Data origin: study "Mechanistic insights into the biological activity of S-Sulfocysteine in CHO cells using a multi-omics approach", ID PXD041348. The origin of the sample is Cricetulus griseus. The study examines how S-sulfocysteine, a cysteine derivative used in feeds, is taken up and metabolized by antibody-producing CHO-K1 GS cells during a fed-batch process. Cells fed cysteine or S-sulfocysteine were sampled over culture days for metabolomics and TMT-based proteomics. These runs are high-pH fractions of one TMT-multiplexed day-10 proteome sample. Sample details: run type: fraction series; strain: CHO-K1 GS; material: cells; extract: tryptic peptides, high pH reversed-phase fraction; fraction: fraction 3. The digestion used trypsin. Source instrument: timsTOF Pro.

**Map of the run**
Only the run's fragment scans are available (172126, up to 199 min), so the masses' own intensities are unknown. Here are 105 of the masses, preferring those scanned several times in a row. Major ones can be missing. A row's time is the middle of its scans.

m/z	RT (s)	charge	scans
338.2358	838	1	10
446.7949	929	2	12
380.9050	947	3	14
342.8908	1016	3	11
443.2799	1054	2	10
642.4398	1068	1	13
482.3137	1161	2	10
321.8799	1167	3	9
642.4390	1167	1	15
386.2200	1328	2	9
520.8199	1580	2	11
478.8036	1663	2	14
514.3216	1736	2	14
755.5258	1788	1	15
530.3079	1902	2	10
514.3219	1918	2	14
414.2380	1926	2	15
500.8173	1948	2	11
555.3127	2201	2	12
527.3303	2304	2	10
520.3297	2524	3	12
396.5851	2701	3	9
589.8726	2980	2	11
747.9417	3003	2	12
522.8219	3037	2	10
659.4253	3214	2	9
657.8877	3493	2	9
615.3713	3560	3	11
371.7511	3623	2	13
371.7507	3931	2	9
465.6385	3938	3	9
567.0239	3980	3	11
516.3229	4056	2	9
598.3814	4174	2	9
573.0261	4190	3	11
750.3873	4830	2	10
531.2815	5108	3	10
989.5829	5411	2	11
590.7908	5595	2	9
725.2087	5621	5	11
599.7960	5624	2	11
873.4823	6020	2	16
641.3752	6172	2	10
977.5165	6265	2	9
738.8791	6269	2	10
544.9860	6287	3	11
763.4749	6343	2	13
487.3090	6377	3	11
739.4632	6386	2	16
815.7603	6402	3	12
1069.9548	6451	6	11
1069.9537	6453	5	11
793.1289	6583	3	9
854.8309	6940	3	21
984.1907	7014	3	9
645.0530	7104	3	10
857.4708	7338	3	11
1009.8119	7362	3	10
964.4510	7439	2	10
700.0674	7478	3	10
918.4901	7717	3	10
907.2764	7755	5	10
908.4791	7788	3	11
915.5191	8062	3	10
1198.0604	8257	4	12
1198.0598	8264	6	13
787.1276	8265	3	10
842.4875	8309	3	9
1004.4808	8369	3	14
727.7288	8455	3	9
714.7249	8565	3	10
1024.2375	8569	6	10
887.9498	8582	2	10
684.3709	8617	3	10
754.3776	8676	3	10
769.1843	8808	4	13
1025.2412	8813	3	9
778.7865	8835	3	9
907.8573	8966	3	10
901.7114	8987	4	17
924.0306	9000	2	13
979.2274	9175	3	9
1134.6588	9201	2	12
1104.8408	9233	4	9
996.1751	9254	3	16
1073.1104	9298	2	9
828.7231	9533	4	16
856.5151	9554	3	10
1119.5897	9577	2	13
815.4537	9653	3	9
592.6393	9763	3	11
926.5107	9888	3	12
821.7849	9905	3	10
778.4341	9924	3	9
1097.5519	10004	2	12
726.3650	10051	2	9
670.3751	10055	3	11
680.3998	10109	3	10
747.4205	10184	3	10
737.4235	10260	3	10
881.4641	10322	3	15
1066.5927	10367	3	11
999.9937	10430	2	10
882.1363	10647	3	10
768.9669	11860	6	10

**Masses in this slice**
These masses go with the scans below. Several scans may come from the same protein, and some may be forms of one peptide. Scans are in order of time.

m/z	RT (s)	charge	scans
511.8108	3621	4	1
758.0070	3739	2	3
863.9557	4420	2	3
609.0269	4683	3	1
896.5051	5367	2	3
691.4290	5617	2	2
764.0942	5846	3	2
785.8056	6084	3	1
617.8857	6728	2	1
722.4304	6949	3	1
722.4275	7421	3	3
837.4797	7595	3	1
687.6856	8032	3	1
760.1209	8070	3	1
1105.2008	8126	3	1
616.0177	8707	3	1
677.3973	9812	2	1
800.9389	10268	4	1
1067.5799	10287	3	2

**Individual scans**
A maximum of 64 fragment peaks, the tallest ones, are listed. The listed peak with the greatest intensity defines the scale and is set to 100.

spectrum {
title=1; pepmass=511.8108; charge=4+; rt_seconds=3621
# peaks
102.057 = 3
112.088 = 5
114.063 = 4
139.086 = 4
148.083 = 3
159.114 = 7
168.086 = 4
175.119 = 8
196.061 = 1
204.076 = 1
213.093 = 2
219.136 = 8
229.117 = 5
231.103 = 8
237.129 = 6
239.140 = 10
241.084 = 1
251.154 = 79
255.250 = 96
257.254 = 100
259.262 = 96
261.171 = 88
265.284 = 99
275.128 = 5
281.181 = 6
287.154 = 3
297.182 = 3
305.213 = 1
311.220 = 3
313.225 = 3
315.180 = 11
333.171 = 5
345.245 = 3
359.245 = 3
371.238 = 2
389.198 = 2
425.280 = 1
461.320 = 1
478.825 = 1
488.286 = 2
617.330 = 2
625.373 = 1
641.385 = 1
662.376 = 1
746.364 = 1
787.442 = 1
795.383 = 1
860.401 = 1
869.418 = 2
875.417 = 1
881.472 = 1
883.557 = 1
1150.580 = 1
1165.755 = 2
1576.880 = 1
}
What it could be:
- (tmtpro)-K(tmtpro)K(tmtpro)EEEELAR: 90%
Fragment annotation:
  102.06 imm. E
  112.09 imm. R-NH3
  175.12 y1
  359.25 y3
  488.29 y4
  617.33 y5
  746.36 y6
  875.42 y7

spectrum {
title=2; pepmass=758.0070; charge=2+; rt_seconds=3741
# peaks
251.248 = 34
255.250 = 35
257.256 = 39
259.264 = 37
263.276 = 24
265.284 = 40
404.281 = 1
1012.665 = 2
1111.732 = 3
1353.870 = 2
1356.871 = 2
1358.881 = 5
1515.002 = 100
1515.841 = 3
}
What it could be: none found

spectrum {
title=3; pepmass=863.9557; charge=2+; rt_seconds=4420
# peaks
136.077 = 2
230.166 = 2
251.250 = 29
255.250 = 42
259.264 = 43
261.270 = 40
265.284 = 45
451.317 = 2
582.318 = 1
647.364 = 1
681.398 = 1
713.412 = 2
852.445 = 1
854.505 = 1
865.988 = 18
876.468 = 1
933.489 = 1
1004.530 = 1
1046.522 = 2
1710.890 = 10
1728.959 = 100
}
What it could be:
- (tmtpro)-NYVNGYC(cam)TK(tmtpro): 90%
Fragment annotation:
  136.08 imm. Y
  451.32 y1
  582.32 b2
  852.45 b5
  1046.52 y6

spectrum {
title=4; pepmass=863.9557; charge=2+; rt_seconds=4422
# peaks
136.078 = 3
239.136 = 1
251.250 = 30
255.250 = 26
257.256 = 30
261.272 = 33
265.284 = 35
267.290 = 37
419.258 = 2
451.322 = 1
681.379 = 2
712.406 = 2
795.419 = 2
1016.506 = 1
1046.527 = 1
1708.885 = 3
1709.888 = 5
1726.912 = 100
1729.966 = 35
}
What it could be:
- (tmtpro)-NYVNGYC(cam)TK(tmtpro): 90%
Fragment annotation:
  136.08 imm. Y
  419.26 b1
  451.32 y1
  681.38 b3
  712.41 y3
  795.42 b4
  1046.53 y6
  1726.91 precursor

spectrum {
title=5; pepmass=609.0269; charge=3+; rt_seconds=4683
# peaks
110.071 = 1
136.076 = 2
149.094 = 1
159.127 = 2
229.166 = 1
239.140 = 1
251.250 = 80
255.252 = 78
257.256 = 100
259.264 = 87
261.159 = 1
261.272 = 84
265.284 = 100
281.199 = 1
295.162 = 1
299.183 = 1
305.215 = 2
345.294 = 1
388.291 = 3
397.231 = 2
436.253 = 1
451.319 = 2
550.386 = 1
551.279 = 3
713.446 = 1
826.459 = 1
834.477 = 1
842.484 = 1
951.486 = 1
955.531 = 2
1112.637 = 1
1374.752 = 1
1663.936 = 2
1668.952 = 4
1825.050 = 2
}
What it could be:
- (tmtpro)-MDK(tmtpro)EYVK(tmtpro): 90%
Fragment annotation:
  136.08 imm. Y
  305.22 intact tag
  436.25 b1
  451.32 y1
  550.39 y2
  551.28 b2
  713.45 y3
  842.48 y4
  1374.75 b6

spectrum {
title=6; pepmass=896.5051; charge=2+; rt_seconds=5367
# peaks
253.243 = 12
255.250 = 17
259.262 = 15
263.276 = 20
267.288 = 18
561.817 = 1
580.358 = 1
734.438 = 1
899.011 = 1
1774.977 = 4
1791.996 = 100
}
What it could be:
- (tmtpro)-GSSVVLYSDEK(tmtpro): 60%
- something unlisted: 40%
Fragment annotation:
  580.36 y2
  734.44 b5
  1792.00 precursor

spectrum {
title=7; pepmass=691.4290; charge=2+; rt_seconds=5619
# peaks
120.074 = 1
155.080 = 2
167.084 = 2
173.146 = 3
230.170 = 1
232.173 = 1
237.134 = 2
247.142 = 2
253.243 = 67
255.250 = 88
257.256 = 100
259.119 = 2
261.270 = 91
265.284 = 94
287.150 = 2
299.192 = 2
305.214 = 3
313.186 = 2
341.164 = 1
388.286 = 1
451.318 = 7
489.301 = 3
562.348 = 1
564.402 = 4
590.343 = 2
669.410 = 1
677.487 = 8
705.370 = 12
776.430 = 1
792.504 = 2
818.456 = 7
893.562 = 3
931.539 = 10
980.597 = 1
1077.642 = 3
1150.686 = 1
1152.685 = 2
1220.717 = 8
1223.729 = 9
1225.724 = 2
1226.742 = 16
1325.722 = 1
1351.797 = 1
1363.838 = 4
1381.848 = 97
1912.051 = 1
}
What it could be:
- (tmtpro)-PSTDLLK(tmtpro): 90%
Fragment annotation:
  305.21 intact tag
  451.32 y1
  489.30 b2
  562.35 a3
  564.40 y2
  590.34 b3
  677.49 y3
  705.37 b4
  792.50 y4
  818.46 b5
  893.56 y5
  931.54 b6
  980.60 y6
  1381.85 precursor

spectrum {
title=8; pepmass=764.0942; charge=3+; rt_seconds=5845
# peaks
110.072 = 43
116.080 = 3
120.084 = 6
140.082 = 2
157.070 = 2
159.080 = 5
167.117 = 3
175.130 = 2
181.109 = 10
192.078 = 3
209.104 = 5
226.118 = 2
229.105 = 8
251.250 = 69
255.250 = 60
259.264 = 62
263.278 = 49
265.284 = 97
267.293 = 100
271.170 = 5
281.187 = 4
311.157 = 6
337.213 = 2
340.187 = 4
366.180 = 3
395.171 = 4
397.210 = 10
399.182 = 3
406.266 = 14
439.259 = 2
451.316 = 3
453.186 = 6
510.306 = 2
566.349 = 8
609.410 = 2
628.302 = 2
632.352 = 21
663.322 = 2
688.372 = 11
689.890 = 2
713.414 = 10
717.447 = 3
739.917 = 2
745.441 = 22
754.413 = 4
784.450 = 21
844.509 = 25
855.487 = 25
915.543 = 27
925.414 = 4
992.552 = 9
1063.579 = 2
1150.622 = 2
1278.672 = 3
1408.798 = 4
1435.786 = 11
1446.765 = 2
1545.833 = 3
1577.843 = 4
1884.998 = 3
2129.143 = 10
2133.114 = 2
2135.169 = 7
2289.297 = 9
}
What it could be:
- (tmtpro)-TPEIVAPQSAHAAFDK(tmtpro): 99%
Fragment annotation:
  110.07 imm. H
  340.19 internal-PEI
  406.27 b1
  451.32 y1
  566.35 y2
  632.35 b3
  688.37 y10++
  713.41 y3
  717.45 a4
  745.44 b4
  784.45 y4
  844.51 b5
  855.49 y5
  915.54 b6
  992.55 y6
  1063.58 y7
  1150.62 y8
  1278.67 y9
  1435.79 b11
  1446.77 y11
  1545.83 y12
  1577.84 b13
  1885.00 y15

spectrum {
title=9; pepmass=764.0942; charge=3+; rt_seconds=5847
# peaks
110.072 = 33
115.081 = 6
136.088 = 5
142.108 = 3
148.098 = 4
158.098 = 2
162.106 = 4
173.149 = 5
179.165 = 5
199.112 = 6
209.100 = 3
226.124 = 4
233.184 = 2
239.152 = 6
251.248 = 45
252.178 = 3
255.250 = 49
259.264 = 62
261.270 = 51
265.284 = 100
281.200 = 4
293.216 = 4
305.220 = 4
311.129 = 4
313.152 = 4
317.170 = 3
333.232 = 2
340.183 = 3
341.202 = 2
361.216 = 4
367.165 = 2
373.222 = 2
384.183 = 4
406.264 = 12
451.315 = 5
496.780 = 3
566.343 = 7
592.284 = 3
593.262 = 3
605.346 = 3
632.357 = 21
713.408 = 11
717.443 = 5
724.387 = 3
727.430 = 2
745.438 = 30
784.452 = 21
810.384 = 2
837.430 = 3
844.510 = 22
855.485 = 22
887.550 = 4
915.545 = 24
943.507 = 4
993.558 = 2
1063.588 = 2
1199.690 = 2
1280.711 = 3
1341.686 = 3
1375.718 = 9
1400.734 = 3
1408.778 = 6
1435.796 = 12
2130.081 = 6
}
Same precursor as scan 8 and at about the same time. Shared peaks include that scan's b6, b11, y1, y2, y3, y4, y5 and y7.
What it could be:
- (tmtpro)-TPEIVAPQSAHAAFDK(tmtpro): 99%
Fragment annotation:
  110.07 imm. H
  313.15 internal-PQS
  406.26 b1
  451.32 y1
  496.78 y6++
  566.34 y2
  592.28 internal-PQSAHA
  632.36 b3
  713.41 y3
  717.44 a4
  727.43 b4-H2O
  745.44 b4
  784.45 y4
  844.51 b5
  855.49 y5
  887.55 a6
  915.55 b6
  1063.59 y7
  1280.71 b10-H2O
  1375.72 y10
  1435.80 b11

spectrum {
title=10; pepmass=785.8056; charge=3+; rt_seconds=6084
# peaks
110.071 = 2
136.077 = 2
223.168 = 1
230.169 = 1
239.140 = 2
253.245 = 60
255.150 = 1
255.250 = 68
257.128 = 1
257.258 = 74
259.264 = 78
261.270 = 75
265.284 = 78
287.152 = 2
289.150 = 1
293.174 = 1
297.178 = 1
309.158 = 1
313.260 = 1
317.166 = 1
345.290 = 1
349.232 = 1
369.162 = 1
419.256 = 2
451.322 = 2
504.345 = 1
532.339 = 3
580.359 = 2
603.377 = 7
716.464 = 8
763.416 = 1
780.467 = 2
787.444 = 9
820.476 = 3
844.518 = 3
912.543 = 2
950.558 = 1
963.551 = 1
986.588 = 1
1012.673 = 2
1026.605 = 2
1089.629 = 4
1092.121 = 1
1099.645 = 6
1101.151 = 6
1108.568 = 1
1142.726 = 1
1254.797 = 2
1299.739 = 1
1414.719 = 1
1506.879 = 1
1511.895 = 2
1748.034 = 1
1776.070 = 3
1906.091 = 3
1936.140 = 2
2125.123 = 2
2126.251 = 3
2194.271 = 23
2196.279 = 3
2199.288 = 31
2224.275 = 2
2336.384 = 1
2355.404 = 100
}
What it could be:
- (tmtpro)-NIAIQQELEK(tmtpro)EK(tmtpro): 90%
Fragment annotation:
  419.26 b1
  451.32 y1
  504.35 a2
  532.34 b2
  580.36 y2
  603.38 b3
  716.46 b4
  820.48 y8++
  844.52 b5
  912.54 y10++
  1012.67 y3
  1254.80 y5
  1511.90 y7
  1776.07 b10
  2355.40 precursor

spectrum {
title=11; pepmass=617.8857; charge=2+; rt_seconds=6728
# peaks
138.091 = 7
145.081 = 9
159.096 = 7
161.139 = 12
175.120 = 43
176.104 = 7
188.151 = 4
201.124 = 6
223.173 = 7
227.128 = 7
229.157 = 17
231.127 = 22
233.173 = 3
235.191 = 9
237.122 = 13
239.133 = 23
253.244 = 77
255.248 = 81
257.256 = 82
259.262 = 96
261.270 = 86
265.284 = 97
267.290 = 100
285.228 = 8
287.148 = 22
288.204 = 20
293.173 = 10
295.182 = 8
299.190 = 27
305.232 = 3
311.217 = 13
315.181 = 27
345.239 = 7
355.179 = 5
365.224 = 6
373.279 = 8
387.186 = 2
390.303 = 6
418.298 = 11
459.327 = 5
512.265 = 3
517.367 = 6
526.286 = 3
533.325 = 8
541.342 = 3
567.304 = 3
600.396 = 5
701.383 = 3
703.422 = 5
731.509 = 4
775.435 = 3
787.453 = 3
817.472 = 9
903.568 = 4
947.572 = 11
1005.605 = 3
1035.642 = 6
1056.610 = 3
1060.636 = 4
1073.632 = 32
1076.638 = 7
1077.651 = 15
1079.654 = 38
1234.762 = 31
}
What it could be:
- (tmtpro)-IVTITDLR: 60%
- something unlisted: 40%
Fragment annotation:
  175.12 y1
  288.20 y2
  390.30 a1
  418.30 b1
  517.37 b2
  600.40 b3-H2O
  701.38 y6-NH3
  731.51 b4
  817.47 y7
  947.57 b6
  1234.76 precursor

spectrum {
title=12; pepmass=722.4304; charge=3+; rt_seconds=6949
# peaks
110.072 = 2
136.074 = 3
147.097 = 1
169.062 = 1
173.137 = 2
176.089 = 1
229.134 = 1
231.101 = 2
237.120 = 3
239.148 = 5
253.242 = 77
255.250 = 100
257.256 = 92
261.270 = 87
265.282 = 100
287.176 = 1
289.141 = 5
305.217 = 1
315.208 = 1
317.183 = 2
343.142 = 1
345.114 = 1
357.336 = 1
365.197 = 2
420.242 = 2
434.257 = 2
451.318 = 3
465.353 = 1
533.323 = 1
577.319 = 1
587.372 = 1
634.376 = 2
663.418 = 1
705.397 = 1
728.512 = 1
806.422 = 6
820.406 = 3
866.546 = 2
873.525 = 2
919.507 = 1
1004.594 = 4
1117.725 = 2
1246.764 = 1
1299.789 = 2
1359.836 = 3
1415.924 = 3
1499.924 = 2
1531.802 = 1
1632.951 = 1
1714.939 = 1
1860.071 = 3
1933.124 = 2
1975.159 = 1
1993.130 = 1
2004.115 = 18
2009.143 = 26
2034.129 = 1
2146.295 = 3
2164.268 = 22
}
What it could be:
- (tmtpro)-DLTGDLESFK(tmtpro)K(tmtpro): 75%
- something unlisted: 25%
Fragment annotation:
  305.22 intact tag
  420.24 b1
  451.32 y1
  533.32 b2
  634.38 b3
  806.42 b5
  873.53 y10++
  919.51 b6
  1117.73 y4
  1246.76 y5
  1359.84 y6
  1632.95 y9
  1714.94 b10

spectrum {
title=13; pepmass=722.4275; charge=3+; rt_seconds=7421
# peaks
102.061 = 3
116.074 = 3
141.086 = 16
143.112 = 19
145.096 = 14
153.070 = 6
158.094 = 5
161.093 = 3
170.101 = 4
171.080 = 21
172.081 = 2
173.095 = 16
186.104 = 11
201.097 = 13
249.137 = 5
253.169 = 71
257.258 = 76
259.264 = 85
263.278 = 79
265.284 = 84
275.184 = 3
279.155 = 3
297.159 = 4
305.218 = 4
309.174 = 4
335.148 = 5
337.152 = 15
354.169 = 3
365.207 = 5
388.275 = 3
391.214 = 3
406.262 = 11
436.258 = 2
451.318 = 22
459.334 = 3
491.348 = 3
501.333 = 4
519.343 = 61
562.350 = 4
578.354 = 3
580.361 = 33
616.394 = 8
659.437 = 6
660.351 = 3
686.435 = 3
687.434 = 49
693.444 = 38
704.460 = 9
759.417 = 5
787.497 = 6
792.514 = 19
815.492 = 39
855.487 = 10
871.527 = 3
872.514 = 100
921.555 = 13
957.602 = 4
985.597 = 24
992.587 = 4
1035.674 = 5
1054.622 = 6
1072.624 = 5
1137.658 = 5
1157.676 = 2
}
What it could be:
- (tmtpro)-TLPAQGLSTAEVLEK(tmtpro): 99%
Fragment annotation:
  406.26 b1
  451.32 y1
  491.35 a2
  501.33 b2-H2O
  519.34 b2
  562.35 y2-H2O
  580.36 y2
  616.39 b3
  659.44 a4
  687.43 b4
  693.44 y3
  787.50 a5
  792.51 y4
  815.49 b5
  855.49 b6-NH3
  872.51 b6
  921.56 y5
  957.60 a7
  985.60 b7
  992.59 y6
  1054.62 b8-H2O
  1072.62 b8

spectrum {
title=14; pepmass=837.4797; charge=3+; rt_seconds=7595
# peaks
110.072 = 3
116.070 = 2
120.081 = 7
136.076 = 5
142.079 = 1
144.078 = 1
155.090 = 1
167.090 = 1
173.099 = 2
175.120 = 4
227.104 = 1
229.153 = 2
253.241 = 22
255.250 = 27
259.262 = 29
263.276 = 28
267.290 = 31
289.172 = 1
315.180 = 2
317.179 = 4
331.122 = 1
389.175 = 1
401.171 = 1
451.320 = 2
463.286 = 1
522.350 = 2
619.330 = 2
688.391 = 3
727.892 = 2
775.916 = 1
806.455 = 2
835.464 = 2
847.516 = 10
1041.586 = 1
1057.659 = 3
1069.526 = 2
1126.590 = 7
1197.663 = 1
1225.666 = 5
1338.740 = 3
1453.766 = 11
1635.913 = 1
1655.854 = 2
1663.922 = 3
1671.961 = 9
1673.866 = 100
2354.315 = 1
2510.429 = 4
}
What it could be:
- (tmtpro)-SAPQFPHGVIDPIPEVAK(tmtpro): 99%
Fragment annotation:
  110.07 imm. H
  120.08 imm. F
  451.32 y1
  463.29 b2
  522.35 y2
  688.39 b4
  775.92 b12++
  835.46 b5
  847.52 y5
  1057.66 y7
  1126.59 b8
  1197.66 a9
  1225.67 b9
  1338.74 b10
  1453.77 b11
  1635.91 a13
  1663.92 b13
  2510.43 precursor

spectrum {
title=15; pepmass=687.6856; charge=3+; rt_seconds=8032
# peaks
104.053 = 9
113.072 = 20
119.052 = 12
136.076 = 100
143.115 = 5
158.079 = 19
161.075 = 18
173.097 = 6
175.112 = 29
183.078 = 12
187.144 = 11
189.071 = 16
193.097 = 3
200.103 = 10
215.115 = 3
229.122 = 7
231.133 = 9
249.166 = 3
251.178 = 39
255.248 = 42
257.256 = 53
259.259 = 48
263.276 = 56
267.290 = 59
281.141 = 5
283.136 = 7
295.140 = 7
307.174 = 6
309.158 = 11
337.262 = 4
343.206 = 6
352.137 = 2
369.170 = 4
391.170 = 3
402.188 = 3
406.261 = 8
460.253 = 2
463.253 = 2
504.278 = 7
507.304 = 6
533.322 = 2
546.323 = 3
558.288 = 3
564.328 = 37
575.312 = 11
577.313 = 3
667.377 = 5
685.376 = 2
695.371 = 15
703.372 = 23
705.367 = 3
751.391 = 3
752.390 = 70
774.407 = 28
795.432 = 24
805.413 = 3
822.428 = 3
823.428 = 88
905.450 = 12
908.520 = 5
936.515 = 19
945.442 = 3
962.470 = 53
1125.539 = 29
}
What it could be:
- (tmtpro)-TTGMGAIYGMAQATIDR: 99%
Fragment annotation:
  104.05 imm. M
  136.08 imm. Y
  200.10 internal-AQ
  406.26 b1
  504.28 y4
  507.30 b2
  546.32 b3-H2O
  558.29 y5-NH3
  564.33 b3
  575.31 y5
  667.38 a4
  695.37 b4
  703.37 y6
  752.39 b5
  774.41 y7
  795.43 a6
  805.41 b6-H2O
  823.43 b6
  905.45 y8
  908.52 a7
  936.52 b7
  945.44 y9-NH3
  962.47 y9
  1125.54 y10

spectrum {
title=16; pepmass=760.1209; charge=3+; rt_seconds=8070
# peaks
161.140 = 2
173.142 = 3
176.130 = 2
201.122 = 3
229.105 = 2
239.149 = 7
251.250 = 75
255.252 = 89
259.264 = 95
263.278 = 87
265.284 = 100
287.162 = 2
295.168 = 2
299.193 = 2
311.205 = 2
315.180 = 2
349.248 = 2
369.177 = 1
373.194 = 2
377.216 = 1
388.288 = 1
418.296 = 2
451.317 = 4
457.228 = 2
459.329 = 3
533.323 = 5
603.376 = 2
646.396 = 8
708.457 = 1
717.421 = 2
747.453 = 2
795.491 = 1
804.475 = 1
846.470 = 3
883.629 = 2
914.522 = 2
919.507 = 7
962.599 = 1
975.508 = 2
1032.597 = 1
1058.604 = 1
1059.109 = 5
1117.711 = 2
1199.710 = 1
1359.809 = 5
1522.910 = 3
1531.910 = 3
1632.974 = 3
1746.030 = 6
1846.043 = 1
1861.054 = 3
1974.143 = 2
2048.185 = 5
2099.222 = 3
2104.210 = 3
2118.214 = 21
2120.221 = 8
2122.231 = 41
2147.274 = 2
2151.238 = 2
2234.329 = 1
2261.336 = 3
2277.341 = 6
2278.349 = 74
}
What it could be:
- (tmtpro)-LDLTGDLESFK(tmtpro)K(tmtpro): 90%
Fragment annotation:
  418.30 b1
  451.32 y1
  533.32 b2
  747.45 b4
  804.48 b5
  883.63 y2
  914.52 b11++
  919.51 b6
  1032.60 b7
  1117.71 y4
  1531.91 y8
  1632.97 y9
  1746.03 y10
  1861.05 y11
  2278.35 precursor

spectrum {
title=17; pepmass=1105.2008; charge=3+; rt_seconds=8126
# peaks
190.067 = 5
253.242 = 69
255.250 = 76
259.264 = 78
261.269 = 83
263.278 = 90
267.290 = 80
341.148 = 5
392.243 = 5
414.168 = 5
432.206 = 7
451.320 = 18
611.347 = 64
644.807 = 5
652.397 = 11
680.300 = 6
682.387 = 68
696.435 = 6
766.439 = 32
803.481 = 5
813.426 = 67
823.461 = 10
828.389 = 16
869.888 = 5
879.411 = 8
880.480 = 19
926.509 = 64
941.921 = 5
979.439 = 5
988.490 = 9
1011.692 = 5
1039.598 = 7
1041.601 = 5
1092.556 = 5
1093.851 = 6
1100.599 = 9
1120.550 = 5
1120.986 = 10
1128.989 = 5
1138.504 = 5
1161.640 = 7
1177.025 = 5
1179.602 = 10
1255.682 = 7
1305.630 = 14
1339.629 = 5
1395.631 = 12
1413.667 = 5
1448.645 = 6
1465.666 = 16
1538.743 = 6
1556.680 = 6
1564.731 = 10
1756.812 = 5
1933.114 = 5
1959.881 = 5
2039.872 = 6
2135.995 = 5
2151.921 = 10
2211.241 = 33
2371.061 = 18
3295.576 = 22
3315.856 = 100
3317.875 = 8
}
What it could be:
- (tmtpro)-SLFNGGPDSC(cam)GC(cam)VTSGGTESILMAC(cam)K(tmtpro): 99%
Fragment annotation:
  392.24 b1
  451.32 y1
  611.35 y2
  652.40 b3
  682.39 y3
  766.44 b4
  813.43 y4
  823.46 b5
  880.48 b6
  926.51 y5
  1039.60 y6
  1092.56 b8
  1179.60 b9
  1255.68 y8
  1339.63 b10
  1556.68 b12
  1756.81 b14
  2371.06 b21-NH3

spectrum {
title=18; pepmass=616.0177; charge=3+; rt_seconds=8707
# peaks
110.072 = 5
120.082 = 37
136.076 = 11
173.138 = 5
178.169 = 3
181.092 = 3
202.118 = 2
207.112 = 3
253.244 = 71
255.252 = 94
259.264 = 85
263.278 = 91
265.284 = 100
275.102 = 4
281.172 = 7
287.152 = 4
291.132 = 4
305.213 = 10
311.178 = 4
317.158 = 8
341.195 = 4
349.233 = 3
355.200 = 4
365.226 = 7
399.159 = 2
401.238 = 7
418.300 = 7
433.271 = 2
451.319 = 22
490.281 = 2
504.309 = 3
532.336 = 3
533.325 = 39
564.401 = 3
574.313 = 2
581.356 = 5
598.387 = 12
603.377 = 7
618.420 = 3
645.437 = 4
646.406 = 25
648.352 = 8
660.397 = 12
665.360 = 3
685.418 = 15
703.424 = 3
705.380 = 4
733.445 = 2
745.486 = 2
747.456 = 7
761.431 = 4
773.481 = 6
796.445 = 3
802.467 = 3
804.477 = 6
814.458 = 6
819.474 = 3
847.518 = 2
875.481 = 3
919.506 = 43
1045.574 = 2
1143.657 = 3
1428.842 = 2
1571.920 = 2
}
Compared with scan 16, this peptide measures about 432.31 Da lighter. Shared peaks include that scan's b1, b2, b4, b5, b6 and y1. Shifted by that mass: scan 16's y4 to 685.42 (y3 here).
What it could be:
- (tmtpro)-LDLTGDLESFK(tmtpro): 99%
Fragment annotation:
  120.08 imm. F
  305.21 intact tag
  418.30 b1
  451.32 y1
  533.33 b2
  581.36 y2-NH3
  598.39 y2
  646.41 b3
  685.42 y3
  747.46 b4
  796.45 y4-H2O
  804.48 b5
  814.46 y4
  919.51 b6

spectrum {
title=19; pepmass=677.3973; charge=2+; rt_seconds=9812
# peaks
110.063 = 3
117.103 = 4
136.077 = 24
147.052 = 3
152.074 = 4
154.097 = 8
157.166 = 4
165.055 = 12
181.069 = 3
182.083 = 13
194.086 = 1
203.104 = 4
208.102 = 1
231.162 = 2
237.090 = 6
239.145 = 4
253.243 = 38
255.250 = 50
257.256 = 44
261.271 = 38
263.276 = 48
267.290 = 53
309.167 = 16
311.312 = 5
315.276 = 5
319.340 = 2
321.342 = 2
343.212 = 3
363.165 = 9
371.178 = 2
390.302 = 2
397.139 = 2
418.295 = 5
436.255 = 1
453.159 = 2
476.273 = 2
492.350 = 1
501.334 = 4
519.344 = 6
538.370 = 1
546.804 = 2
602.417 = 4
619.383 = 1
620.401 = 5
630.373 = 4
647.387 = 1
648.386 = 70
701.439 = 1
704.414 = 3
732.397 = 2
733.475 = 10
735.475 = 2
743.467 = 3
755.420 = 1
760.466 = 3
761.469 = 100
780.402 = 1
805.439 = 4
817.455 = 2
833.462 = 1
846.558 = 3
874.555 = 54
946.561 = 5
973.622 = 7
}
What it could be:
- (tmtpro)-LTELLVQAY: 99%
Fragment annotation:
  136.08 imm. Y
  182.08 y1
  363.17 y3-H2O
  390.30 a1
  418.30 b1
  501.33 b2-H2O
  519.34 b2
  630.37 b3-H2O
  648.39 b3
  733.48 a4
  761.47 b4
  846.56 a5
  874.56 b5
  973.62 b6

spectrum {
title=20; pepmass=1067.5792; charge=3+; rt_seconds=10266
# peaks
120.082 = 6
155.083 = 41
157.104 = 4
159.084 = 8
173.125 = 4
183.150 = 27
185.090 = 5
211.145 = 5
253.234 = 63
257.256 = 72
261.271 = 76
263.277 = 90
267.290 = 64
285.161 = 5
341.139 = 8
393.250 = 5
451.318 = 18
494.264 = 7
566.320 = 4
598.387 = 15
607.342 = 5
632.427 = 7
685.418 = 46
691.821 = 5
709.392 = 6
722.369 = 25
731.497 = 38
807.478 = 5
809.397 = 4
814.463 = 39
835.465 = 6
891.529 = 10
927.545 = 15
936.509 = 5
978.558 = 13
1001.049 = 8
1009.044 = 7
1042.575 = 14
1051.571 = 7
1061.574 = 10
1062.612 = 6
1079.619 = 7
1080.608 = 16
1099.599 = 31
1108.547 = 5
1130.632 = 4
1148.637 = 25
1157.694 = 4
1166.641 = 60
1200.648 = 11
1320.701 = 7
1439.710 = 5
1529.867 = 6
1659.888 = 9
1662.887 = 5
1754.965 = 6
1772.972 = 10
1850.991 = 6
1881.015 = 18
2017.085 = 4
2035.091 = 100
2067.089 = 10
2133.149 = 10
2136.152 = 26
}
Against scan 18, the neutral mass is about 1354.68 Da heavier. Recurring here: scan 18's y1, y2, y3 and y4. Moved by the same mass: scan 18's b1 to 1772.97 (b14 here).
What it could be:
- (tmtpro)-LTLVC(cam)STSPGPLELDLTGDLESFK(tmtpro): 99%
Fragment annotation:
  120.08 imm. F
  155.08 internal-PG
  183.15 internal-PL-CO
  185.09 internal-SP
  211.15 internal-PL
  451.32 y1
  598.39 y2
  607.34 internal-PGPLEL
  632.43 b3
  685.42 y3
  731.50 b4
  814.46 y4
  891.53 b5
  927.55 y5
  978.56 b6
  1009.04 y16-H2O++
  1042.58 y6
  1061.57 y17++
  1079.62 b7
  1099.60 y7
  1148.64 b8-H2O
  1166.64 b8
  1200.65 y8
  1320.70 b10
  1659.89 b13
  1754.97 b14-H2O
  1772.97 b14
  1881.02 y14
  2017.09 y16-H2O
  2035.09 y16

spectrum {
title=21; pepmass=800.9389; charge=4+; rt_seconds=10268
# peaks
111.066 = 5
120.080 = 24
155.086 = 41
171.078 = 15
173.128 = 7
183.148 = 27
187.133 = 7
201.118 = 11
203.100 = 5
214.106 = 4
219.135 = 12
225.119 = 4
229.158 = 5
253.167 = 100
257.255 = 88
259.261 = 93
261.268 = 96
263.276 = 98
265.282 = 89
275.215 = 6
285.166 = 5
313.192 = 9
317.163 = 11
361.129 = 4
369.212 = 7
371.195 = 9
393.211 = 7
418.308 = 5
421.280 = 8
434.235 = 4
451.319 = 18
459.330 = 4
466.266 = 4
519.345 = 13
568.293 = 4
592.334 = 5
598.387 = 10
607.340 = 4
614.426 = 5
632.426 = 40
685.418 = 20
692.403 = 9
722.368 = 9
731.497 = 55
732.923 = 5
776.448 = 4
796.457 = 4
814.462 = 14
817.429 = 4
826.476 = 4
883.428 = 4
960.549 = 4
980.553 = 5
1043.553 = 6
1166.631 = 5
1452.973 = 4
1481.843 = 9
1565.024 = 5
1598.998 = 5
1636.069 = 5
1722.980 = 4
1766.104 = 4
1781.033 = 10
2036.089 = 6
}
The same neutral mass as scan 20, at another charge and at about the same time. The peaks in common include scan 20's b3, b4, b8, y1, y2, y3 and y4.
What it could be:
- (tmtpro)-LTLVC(cam)STSPGPLELDLTGDLESFK(tmtpro): 90%
Fragment annotation:
  120.08 imm. F
  451.32 y1
  519.35 b2
  598.39 y2
  632.43 b3
  685.42 y3
  731.50 b4
  796.46 y4-H2O
  814.46 y4
  960.55 b6-H2O
  1166.63 b8

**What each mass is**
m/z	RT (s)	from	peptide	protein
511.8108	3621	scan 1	(tmtpro)-K(tmtpro)K(tmtpro)EEEELAR	Actin, cytoplasmic 1 (A0A061HWQ2)
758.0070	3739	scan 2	unknown	-
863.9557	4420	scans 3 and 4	(tmtpro)-NYVNGYC(cam)TK(tmtpro)	Sgpl1
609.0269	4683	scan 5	(tmtpro)-MDK(tmtpro)EYVK(tmtpro)	Sgpl1
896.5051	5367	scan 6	(tmtpro)-GSSVVLYSDEK(tmtpro) (uncertain)	Sgpl1, if the peptide is right
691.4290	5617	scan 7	(tmtpro)-PSTDLLK(tmtpro)	Sgpl1
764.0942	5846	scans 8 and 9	(tmtpro)-TPEIVAPQSAHAAFDK(tmtpro)	Sgpl1
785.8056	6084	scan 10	(tmtpro)-NIAIQQELEK(tmtpro)EK(tmtpro)	Actin, cytoplasmic 1 (A0A061HWQ2)
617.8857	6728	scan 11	(tmtpro)-IVTITDLR (uncertain)	Actin, cytoplasmic 1 (A0A061HWQ2), if the peptide is right
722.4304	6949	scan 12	(tmtpro)-DLTGDLESFK(tmtpro)K(tmtpro) (uncertain)	Arhgdia, if the peptide is right
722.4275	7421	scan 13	(tmtpro)-TLPAQGLSTAEVLEK(tmtpro)	Sgpl1
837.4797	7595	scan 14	(tmtpro)-SAPQFPHGVIDPIPEVAK(tmtpro)	Sgpl1
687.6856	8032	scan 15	(tmtpro)-TTGMGAIYGMAQATIDR	Sgpl1
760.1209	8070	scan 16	(tmtpro)-LDLTGDLESFK(tmtpro)K(tmtpro)	Arhgdia
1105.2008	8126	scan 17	(tmtpro)-SLFNGGPDSC(cam)GC(cam)VTSGGTESILMAC(cam)K(tmtpro)	Sgpl1
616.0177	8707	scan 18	(tmtpro)-LDLTGDLESFK(tmtpro)	Arhgdia
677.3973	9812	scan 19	(tmtpro)-LTELLVQAY	Sgpl1
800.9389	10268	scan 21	(tmtpro)-LTLVC(cam)STSPGPLELDLTGDLESFK(tmtpro)	Arhgdia
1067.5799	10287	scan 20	(tmtpro)-LTLVC(cam)STSPGPLELDLTGDLESFK(tmtpro)	Arhgdia

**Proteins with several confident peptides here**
- Scans 1 and 10: 2 peptides of Actin, cytoplasmic 1 (H671_8g19562, A0A061HWQ2). These scans cover residues 180-200 of its 870 residues. Scan 11 may belong here too.
- Scans 3, 4, 5, 7, 8, 9, 13, 14, 15, 17 and 19: 9 peptides of Sphingosine-1-phosphate lyase 1 (Sgpl1, A0A9J7F126). These scans cover residues 2-8, 28-36, 176-197, 224-232, 262-287, 300-315, 354-371 and 587-603 of its 636 residues. Scan 6 may belong here too.
- Scans 16, 18, 20 and 21: 3 peptides of Rho GDP-dissociation inhibitor 1 (Arhgdia, G3GXB0). These scans cover residues 75-99 of its 204 residues. Scan 12 may belong here too.